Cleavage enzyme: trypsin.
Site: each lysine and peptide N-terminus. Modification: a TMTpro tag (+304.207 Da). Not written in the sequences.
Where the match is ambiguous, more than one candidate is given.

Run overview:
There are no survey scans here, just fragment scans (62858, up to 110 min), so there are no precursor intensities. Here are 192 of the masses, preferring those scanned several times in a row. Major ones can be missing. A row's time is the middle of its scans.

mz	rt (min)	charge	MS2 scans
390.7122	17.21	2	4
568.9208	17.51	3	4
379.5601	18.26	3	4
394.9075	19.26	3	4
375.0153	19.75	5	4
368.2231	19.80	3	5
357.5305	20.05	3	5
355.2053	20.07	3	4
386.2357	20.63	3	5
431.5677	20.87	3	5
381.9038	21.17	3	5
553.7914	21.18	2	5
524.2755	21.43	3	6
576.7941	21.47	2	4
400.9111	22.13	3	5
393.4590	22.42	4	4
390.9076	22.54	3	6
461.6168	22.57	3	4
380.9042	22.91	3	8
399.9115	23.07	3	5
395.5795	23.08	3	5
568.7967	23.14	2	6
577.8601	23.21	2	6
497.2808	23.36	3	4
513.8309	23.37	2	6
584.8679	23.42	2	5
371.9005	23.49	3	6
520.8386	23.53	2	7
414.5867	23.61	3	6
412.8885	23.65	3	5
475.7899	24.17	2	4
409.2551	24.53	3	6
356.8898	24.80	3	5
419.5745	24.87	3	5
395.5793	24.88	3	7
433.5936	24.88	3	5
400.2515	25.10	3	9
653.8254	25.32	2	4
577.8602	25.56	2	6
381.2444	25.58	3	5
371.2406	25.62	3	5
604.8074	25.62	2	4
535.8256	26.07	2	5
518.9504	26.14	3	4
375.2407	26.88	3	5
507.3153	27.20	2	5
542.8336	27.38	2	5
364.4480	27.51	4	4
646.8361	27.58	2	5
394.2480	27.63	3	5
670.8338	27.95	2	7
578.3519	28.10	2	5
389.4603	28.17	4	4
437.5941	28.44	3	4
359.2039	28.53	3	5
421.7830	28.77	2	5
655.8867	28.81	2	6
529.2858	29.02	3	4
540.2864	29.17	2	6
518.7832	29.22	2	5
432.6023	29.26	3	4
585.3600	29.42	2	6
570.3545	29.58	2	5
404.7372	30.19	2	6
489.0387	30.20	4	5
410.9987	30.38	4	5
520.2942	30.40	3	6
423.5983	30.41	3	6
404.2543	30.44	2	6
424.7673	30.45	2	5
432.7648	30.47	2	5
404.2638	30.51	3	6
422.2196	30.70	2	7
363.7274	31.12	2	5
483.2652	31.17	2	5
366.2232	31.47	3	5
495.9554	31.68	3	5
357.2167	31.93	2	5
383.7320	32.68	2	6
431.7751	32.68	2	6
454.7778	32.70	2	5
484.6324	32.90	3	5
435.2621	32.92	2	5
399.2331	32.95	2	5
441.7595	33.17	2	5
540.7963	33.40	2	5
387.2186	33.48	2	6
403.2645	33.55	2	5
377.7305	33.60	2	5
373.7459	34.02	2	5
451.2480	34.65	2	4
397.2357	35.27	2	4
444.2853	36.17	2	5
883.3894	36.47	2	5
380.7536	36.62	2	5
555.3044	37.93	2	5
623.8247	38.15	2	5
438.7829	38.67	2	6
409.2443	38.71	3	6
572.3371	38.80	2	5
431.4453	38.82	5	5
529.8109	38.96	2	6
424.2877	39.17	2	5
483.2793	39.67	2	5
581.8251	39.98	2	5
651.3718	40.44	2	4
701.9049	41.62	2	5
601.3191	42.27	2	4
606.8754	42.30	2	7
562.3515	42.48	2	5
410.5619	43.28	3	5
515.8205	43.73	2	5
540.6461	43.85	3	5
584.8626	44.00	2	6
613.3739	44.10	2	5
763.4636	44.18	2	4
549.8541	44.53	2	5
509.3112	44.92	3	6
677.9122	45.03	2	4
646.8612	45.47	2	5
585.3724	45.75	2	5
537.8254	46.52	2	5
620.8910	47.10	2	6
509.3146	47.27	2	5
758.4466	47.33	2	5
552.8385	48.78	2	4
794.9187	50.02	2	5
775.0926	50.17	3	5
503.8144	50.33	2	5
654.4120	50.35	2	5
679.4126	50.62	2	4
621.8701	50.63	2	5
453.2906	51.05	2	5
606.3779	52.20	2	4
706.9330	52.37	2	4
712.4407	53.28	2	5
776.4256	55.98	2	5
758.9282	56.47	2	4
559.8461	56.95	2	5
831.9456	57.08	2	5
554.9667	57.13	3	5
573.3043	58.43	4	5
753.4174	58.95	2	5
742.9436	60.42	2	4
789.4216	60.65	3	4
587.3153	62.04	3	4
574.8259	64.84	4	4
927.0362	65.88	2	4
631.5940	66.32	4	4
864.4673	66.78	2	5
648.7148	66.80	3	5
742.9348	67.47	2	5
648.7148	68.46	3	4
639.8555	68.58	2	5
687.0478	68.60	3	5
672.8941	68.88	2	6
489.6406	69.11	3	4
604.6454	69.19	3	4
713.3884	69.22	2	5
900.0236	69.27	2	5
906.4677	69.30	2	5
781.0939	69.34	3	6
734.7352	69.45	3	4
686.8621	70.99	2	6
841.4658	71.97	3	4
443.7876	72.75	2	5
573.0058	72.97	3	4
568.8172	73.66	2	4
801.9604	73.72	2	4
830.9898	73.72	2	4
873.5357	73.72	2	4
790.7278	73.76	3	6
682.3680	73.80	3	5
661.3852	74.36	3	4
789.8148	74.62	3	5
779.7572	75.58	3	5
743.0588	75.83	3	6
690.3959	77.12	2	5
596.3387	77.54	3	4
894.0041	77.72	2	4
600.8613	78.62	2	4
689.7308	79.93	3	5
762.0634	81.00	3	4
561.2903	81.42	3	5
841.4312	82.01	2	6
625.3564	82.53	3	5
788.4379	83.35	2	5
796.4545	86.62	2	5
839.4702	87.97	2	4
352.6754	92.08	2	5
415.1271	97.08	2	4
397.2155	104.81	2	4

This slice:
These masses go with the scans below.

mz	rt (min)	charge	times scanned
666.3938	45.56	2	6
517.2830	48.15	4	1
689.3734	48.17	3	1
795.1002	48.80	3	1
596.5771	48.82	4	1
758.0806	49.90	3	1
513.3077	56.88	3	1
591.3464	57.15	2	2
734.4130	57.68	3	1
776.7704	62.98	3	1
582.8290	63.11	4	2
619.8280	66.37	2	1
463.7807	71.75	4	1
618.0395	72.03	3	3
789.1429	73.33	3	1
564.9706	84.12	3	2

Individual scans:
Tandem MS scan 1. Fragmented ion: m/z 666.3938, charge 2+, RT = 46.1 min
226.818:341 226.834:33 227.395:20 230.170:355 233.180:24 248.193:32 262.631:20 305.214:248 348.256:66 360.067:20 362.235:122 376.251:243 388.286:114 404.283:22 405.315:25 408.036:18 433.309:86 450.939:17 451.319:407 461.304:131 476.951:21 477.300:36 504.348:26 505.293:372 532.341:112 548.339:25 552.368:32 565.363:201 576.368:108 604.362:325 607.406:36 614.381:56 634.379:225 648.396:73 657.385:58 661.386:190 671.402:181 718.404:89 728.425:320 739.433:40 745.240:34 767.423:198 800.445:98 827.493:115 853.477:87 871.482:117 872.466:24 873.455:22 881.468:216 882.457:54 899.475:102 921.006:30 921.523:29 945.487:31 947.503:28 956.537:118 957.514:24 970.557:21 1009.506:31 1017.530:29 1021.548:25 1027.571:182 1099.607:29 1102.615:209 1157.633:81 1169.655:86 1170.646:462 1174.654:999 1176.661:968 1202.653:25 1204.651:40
Best candidate: GVAEGYK (99%)
Ion assignments:
y1	451.319
y2	614.381
y3	671.402
y4	800.445
y5	871.482
y6	970.557
b1	362.235
b2	461.304
b3	532.341
b4	661.386
b5	718.404
b6	881.468
y5-H2O	853.477
a2	433.309
a3	504.348
precursor-H2O++	657.385
whole tag	305.214

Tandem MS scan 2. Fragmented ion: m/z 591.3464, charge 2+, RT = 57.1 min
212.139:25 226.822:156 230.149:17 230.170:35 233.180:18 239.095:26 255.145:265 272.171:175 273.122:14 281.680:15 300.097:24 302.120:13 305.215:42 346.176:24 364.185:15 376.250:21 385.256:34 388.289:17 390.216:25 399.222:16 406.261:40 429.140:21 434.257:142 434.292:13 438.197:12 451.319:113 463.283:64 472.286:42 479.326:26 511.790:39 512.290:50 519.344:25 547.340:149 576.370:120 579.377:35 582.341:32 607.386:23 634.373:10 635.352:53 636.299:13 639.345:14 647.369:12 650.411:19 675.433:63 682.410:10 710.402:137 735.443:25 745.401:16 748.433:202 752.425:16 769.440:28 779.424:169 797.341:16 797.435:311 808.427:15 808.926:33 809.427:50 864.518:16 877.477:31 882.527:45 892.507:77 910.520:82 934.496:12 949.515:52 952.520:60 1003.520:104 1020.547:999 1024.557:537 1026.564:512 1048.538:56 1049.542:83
Best candidate: EIYSIPR (99%)
Ion assignments:
y2	272.171
y3	385.256
y4	472.286
y5	635.352
y6	748.433
b1	434.257
b2	547.340
b3	710.402
b4	797.435
b5	910.520
y2-NH3	255.145
b4-H2O	779.424
b5-H2O	892.507
a1	406.261
a2	519.344
a3	682.410
a4	769.440
a5	882.527
precursor-H2O++	582.341
internal IYS-H2O	346.176
internal IYS	364.185
whole tag	305.215

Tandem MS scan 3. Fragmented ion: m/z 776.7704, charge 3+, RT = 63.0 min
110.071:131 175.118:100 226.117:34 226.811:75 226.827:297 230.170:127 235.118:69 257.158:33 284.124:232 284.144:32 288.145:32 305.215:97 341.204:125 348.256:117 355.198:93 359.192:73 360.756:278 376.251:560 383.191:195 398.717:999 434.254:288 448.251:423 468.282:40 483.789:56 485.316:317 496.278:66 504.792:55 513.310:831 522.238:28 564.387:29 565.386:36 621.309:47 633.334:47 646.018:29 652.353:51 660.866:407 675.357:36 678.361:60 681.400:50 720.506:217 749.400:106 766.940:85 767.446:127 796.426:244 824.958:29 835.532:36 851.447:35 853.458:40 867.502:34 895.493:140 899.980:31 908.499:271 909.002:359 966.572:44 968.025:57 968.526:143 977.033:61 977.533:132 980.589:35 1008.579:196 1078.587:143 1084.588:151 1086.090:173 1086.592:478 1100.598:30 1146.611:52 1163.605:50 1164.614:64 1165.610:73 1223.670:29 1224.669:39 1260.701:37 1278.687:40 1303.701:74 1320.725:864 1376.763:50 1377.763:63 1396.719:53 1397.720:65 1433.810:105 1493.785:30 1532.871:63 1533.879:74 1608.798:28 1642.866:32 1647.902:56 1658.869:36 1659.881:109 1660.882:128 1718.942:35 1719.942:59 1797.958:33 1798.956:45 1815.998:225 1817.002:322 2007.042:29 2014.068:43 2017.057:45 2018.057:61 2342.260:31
Best candidate: AHPADVLPQEMDKLR (99%)
Ion assignments:
y1	175.118
y3	720.506
y3++	360.756
y4	835.532
y5	966.572
y5++	483.789
y7	1223.670
y8	1320.725
y8++	660.866
y9	1433.810
y10	1532.871
y10++	766.940
y11	1647.902
y12	1718.942
y13	1815.998
y13++	908.499
y14++	977.033
b1	376.251
b2	513.310
b2++	257.158
b4	681.400
b4++	341.204
b5	796.426
b5++	398.717
b6	895.493
b6++	448.251
b7	1008.579
b7++	504.792
b11	1493.785
b12	1608.798
y6-NH3	1078.587
y8-NH3	1303.701
y8-NH3++	652.353
y13-NH3	1798.956
y13-NH3++	899.980
y14-H2O++	968.025
y14-NH3++	968.526
a1	348.256
a2	485.316
a6	867.502
a7	980.589
internal PQ	226.117
internal HP	235.118
internal PAD	284.124
internal PADV	383.191
internal PADVL	496.278
immonium H	110.071
whole tag	305.215
y10++ M+1	767.446
y13++ M+1	909.002
y14++ M+1	977.533
y7 M+1	1224.669
y10 M+1	1533.879
y12 M+1	1719.942
y13 M+1	1817.002

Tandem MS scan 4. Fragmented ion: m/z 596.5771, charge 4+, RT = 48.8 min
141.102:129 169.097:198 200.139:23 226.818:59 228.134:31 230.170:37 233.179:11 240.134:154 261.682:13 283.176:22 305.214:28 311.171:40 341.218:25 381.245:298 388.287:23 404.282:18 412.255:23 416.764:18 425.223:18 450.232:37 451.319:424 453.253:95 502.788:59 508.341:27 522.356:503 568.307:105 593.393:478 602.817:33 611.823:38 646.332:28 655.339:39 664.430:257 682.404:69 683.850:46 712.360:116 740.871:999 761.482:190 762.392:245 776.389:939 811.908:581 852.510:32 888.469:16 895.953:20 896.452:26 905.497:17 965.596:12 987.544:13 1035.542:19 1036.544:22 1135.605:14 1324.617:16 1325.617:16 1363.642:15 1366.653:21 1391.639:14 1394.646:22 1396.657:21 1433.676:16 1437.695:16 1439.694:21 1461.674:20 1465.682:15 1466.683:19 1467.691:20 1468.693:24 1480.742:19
Best candidate: VTREDVMSSGGGAAPAAAK (99%)
Ion assignments:
y1	451.319
y2	522.356
y2++	261.682
y3	593.393
y4	664.430
y5	761.482
y5++	381.245
y6++	416.764
b1	404.282
b5	905.497
b5++	453.253
b6++	502.788
b7	1135.605
b7++	568.307
b8++	611.823
b9++	655.339
b10++	683.850
b11++	712.360
b12	1480.742
b12++	740.871
b13++	776.389
b14++	811.908
b16++	895.953
b5-NH3	888.469
b6-NH3	987.544
b8-H2O++	602.817
b9-H2O++	646.332
internal AP-CO	141.102
internal AP	169.097
internal AAP	240.134
internal AAPA	311.171
whole tag	305.214
b16++ M+1	896.452

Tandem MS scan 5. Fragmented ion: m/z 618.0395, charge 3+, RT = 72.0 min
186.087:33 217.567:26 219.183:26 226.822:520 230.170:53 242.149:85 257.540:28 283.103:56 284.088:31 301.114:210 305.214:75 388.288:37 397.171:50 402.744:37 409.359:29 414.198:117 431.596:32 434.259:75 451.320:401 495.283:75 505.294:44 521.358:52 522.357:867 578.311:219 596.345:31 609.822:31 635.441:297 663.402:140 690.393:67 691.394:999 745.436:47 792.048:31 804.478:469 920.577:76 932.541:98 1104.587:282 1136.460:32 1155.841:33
Best candidate: ESGIIQGDLIAK (99%)
Ion assignments:
y1	451.320
y2	522.357
y3	635.441
y6	920.577
b1	434.259
b3	578.311
b4	691.394
b5	804.478
b6	932.541
b8	1104.587
a4	663.402
internal QG	186.087
internal IQ	242.149
internal QGD	301.114
internal IQGD	414.198
whole tag	305.214

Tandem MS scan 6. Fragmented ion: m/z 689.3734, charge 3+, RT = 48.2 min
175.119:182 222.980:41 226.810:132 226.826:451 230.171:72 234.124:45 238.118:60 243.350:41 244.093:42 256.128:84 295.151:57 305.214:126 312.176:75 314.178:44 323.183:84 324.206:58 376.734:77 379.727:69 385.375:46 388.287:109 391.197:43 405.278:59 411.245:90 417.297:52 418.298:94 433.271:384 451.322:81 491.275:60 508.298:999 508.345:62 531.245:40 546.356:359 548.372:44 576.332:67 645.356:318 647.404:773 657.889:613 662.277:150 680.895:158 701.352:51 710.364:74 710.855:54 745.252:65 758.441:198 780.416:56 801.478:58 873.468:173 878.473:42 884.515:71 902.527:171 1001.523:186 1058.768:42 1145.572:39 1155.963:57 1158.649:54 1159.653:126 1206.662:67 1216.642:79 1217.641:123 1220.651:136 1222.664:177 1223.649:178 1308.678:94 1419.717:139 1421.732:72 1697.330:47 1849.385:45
Best candidate: QLTPGTYQDIHPVHR (99%)
Ion assignments:
y1	175.119
y2	312.176
y3	411.245
y4	508.298
y5	645.356
y5++	323.183
y6	758.441
y6++	379.727
y7	873.468
y8	1001.523
y12	1419.717
y12++	710.364
b1	433.271
b2	546.356
b3	647.404
b5	801.478
b6	902.527
b9	1308.678
y2-NH3	295.151
y4-NH3	491.275
y12-H2O++	701.352
b6-H2O	884.515
a1	405.278
internal TPG-H2O	238.118
internal QD	244.093
internal TPG	256.128
internal PGTYQD	662.277
whole tag	305.214

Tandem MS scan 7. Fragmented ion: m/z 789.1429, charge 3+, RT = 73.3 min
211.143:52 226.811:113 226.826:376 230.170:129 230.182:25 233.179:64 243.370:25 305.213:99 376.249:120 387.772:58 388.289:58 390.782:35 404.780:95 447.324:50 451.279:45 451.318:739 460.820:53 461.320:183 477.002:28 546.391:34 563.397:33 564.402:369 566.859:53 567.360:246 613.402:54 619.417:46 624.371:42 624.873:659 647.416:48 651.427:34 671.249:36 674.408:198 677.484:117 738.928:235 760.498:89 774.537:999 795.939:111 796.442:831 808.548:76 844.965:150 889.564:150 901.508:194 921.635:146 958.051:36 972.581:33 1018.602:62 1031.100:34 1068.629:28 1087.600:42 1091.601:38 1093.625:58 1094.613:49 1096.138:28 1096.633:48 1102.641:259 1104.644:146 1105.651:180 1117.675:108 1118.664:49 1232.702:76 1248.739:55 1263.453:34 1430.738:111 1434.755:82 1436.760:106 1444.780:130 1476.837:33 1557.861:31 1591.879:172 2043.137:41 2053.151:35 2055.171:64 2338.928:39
Best candidate: AKLPDDVEDPLIK (99%)
Ion assignments:
y1	451.318
y2	564.402
y3	677.484
y4	774.537
y4++	387.772
y5	889.564
y6	1018.602
y7	1117.675
y8	1232.702
y10	1444.780
y11	1557.861
b1	376.249
b2	808.548
b2++	404.780
b3	921.635
b3++	461.320
b5++	567.360
b6	1248.739
b6++	624.873
b7++	674.408
b8	1476.837
b8++	738.928
b9	1591.879
b9++	796.442
b10++	844.965
b11++	901.508
b12++	958.051
y2-H2O	546.391
internal LP	211.143
internal PDDVED	671.249
whole tag	305.213

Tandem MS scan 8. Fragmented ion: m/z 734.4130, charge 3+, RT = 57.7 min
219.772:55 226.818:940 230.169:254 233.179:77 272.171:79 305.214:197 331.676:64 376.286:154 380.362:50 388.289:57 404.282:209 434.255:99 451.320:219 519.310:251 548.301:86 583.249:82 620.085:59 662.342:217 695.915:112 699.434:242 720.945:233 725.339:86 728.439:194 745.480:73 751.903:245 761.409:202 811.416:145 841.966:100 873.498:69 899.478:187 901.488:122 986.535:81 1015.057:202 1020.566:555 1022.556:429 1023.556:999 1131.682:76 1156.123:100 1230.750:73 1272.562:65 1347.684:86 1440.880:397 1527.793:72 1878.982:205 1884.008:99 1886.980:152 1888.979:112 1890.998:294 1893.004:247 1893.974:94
Best candidate: VDYEGKSDTFK (99%)
Ion assignments:
y1	451.320
y3	699.434
y5	901.488
y7++	695.915
y9++	841.966
y10++	899.478
b1	404.282
b2	519.310
b4	811.416
b8++	751.903
a1	376.286
whole tag	305.214

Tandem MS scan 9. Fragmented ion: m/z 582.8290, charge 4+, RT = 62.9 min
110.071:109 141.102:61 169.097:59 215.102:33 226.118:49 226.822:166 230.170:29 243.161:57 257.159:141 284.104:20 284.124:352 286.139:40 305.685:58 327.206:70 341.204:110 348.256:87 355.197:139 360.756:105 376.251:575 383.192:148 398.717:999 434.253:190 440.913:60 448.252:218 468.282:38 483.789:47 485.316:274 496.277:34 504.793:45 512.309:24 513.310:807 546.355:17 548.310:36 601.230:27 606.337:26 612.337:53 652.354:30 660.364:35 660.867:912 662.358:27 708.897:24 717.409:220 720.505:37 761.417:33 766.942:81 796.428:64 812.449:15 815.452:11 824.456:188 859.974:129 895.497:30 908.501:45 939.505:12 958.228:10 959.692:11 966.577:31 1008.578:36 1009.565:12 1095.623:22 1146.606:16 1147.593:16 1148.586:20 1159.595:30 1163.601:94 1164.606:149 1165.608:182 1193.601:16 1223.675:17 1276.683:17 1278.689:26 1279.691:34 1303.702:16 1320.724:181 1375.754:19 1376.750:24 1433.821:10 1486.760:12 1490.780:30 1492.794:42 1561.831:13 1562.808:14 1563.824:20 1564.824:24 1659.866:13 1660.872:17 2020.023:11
Same neutral mass as scan 3, in a different charge state and at about the same time. The peaks in common include scan 3's y5, y5++, y7, y8, y8++, y9, y10++ and y13++.
Best candidate: AHPADVLPQEMDKLR (99%)
Ion assignments:
y3	720.505
y3++	360.756
y5	966.577
y5++	483.789
y6	1095.623
y6++	548.310
y7	1223.675
y7++	612.337
y8	1320.724
y8++	660.867
y8+++	440.913
y9	1433.821
y9++	717.409
y10++	766.942
y11++	824.456
y12++	859.974
y13++	908.501
b1	376.251
b2	513.310
b2++	257.159
b3++	305.685
b4++	341.204
b5	796.428
b5++	398.717
b6	895.497
b6++	448.252
b7	1008.578
b7++	504.793
y8-NH3	1303.702
y8-NH3++	652.354
y9-NH3++	708.897
y11-H2O++	815.452
a1	348.256
a2	485.316
internal PA-CO	141.102
internal PA	169.097
internal DV	215.102
internal PQ	226.118
internal PAD	284.124
internal ADV	286.139
internal PADV	383.192
internal PADVL	496.277
internal PQEMD	601.230
immonium H	110.071

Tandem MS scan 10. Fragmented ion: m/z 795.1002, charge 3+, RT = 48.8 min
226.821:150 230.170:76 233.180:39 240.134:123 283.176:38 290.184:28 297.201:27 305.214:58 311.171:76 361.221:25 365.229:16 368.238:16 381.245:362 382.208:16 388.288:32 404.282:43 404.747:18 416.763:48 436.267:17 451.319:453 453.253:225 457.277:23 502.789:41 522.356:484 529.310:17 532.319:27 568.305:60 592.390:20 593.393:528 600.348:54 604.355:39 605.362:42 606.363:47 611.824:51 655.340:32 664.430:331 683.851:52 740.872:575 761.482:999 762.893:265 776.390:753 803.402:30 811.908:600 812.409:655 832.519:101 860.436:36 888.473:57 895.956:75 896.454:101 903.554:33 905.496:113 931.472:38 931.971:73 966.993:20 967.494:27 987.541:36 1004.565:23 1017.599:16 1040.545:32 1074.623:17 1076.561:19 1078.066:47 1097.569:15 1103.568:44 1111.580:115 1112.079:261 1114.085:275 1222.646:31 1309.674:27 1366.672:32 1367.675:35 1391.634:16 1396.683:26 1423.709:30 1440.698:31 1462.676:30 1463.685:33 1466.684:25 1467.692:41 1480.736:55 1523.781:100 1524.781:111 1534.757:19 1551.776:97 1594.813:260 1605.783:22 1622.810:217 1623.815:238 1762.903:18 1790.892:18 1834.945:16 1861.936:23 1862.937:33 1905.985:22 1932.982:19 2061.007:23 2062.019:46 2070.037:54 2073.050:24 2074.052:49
Same neutral mass as scan 4, at another charge and at about the same time. The peaks in common include scan 4's b16++, y1, y2, y3, y4, y5, y5++ and y6++.
Best candidate: VTREDVMSSGGGAAPAAAK (99%)
Ion assignments:
y1	451.319
y2	522.356
y3	593.393
y3++	297.201
y4	664.430
y5	761.482
y5++	381.245
y6	832.519
y6++	416.763
y7	903.554
y9	1017.599
y10	1074.623
b1	404.282
b5	905.496
b5++	453.253
b6	1004.565
b6++	502.789
b7++	568.305
b8	1222.646
b8++	611.824
b9	1309.674
b9++	655.340
b10++	683.851
b11	1423.709
b12	1480.736
b12++	740.872
b13	1551.776
b13++	776.390
b14	1622.810
b14++	811.908
b15++	860.436
b16	1790.892
b16++	895.956
b17	1861.936
b17++	931.472
b18	1932.982
b18++	966.993
b5-NH3	888.473
b6-NH3	987.541
b13-NH3	1534.757
b14-NH3	1605.783
b14-NH3++	803.402
a13	1523.781
a14	1594.813
a16	1762.903
internal AAP	240.134
internal AAPA	311.171
whole tag	305.214
b14++ M+1	812.409
b16++ M+1	896.454
b17++ M+1	931.971
b18++ M+1	967.494
a13 M+1	1524.781
b14 M+1	1623.815
b17 M+1	1862.937

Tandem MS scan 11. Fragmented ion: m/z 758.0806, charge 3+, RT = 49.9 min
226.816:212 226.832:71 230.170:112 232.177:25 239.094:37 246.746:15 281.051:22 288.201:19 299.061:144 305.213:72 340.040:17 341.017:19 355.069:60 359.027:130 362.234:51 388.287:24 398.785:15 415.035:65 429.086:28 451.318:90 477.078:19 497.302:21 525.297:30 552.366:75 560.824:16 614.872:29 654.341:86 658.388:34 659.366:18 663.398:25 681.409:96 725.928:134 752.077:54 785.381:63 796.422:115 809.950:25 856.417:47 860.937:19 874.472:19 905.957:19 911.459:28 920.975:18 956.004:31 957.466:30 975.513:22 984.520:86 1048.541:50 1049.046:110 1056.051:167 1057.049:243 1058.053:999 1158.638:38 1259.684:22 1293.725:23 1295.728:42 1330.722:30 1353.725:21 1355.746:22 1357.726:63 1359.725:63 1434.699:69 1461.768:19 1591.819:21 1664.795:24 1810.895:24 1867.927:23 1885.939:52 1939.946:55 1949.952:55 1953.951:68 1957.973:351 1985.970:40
Best candidate: GYEMATSKDETK (99%)
Ion assignments:
y1	451.318
y2	552.366
y3	681.409
y5++	614.872
y6++	658.388
y9++	809.950
y10++	874.472
y11++	956.004
b1	362.234
b2	525.297
b3	654.341
b4	785.381
b5	856.417
b6	957.466
b9	1591.819
b10++	860.937
b11++	911.459
y3-H2O	663.398
a2	497.302
precursor-H2O+++	752.077
whole tag	305.213

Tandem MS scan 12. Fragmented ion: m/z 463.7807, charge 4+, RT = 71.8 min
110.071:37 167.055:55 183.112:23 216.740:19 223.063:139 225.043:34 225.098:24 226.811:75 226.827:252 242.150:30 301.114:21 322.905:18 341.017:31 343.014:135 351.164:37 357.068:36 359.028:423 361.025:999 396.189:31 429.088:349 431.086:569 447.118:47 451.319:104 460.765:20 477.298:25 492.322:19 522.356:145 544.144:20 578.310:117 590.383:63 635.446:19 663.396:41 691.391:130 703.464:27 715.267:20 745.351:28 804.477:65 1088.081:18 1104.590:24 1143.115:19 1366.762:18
The same neutral mass as scan 5, in a different charge state and at about the same time. Recurring here: scan 5's b3, b4, b5, b8, y1, y2 and y3.
Best candidate: ESGIIQGDLIAK (90%)
Ion assignments:
y1	451.319
y2	522.356
y3	635.446
b3	578.310
b4	691.391
b5	804.477
b8	1104.590
a4	663.396

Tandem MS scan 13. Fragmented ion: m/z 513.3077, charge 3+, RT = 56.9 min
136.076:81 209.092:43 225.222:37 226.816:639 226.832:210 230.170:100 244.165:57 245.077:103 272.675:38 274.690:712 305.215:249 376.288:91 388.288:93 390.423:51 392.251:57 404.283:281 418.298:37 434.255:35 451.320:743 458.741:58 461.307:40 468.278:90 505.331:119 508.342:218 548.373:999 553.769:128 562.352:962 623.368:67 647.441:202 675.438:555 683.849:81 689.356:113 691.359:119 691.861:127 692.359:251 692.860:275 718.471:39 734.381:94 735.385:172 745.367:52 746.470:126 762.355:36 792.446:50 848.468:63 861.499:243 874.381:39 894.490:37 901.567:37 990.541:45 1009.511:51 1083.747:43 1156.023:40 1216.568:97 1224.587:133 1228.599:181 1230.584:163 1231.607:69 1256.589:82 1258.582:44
Best candidate: VTGLADEPK (99%)
Ion assignments:
y1	451.320
y2	548.373
y2++	274.690
y4	792.446
b1	404.283
b2	505.331
b3	562.352
b4	675.438
b5	746.470
b6	861.499
b7	990.541
a1	376.288
a4	647.441
internal DE	245.077
whole tag	305.215

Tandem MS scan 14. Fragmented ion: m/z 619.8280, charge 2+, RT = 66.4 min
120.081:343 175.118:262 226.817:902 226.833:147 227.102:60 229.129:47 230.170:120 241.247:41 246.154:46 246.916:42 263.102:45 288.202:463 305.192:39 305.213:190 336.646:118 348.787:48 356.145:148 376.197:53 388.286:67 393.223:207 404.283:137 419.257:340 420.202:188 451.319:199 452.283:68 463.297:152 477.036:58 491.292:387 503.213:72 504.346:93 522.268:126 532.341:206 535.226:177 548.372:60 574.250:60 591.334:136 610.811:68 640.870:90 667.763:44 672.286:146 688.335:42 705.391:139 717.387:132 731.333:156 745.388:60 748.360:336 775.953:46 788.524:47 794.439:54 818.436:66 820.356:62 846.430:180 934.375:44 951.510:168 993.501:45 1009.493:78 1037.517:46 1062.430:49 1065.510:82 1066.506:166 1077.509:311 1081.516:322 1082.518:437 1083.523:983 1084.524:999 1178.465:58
Best candidate: WPEEFAR (98%)
Ion assignments:
y1	175.118
y2	246.154
y3	393.223
y4	522.268
y6	748.360
b1	491.292
b3	717.387
b4	846.430
b5	993.501
y2-NH3	229.129
y3-NH3	376.197
y6-NH3	731.333
a1	463.297
a4	818.436
internal PEE	356.145
internal PEEF	503.213
internal PEEFA	574.250
immonium F	120.081
whole tag	305.213
Probably co-isolated: NIFDGADFHDMNR, charge 3, m/z 619.30; its peaks: y3 420.202, b2 532.341, y4 535.226, y5 672.286, b4 794.439, y7 934.375, b7 1037.517

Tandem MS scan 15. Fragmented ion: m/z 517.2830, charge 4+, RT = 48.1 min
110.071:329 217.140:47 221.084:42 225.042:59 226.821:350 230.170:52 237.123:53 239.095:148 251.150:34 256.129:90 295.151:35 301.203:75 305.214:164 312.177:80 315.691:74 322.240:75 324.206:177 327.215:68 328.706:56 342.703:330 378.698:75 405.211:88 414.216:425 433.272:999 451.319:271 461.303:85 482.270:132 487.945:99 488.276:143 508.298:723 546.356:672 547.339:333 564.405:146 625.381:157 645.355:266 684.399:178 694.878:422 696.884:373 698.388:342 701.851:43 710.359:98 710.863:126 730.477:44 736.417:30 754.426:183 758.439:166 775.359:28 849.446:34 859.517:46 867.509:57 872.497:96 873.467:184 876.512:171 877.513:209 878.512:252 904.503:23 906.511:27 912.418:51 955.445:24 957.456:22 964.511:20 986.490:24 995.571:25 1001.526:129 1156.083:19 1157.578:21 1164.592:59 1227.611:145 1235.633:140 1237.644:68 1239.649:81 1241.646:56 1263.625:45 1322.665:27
The same neutral mass as scan 6, at another charge and at about the same time. Recurring here: that scan's b2, y2, y4, y5, y6, y7, y8 and y12++.
Best candidate: QLTPGTYQDIHPVHR (99%)
Ion assignments:
y2	312.177
y4	508.298
y5	645.355
y6	758.439
y7	873.467
y8	1001.526
y9	1164.592
y11	1322.665
y12++	710.359
b1	433.272
b2	546.356
y2-NH3	295.151
y12-NH3++	701.851
internal TPG	256.129
immonium H	110.071
whole tag	305.214
y12++ M+1	710.863

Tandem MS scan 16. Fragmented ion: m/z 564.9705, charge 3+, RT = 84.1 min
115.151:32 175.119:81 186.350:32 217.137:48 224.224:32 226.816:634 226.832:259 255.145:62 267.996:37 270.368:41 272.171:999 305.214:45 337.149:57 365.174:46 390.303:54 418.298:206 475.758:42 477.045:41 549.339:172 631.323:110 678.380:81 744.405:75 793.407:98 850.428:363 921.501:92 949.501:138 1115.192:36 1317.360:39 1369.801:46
Best candidate: LMEDGVLMIDPR (99%)
Ion assignments:
y1	175.119
y2	272.171
y5	631.323
y6	744.405
b1	418.298
b2	549.339
b3	678.380
b4	793.407
b5	850.428
b6	949.501
y2-NH3	255.145
a1	390.303
a6	921.501
whole tag	305.214

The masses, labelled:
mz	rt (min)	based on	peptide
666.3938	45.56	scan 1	GVAEGYK
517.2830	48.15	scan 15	QLTPGTYQDIHPVHR
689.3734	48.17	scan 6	QLTPGTYQDIHPVHR
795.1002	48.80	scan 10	VTREDVMSSGGGAAPAAAK
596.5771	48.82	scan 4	VTREDVMSSGGGAAPAAAK
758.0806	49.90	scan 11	GYEMATSKDETK
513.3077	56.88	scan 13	VTGLADEPK
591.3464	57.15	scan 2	EIYSIPR
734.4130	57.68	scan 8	VDYEGKSDTFK
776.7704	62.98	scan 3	AHPADVLPQEMDKLR
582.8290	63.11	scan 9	AHPADVLPQEMDKLR
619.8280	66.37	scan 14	WPEEFAR
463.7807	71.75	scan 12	ESGIIQGDLIAK
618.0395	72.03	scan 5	ESGIIQGDLIAK
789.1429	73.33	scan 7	AKLPDDVEDPLIK
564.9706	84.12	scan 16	LMEDGVLMIDPR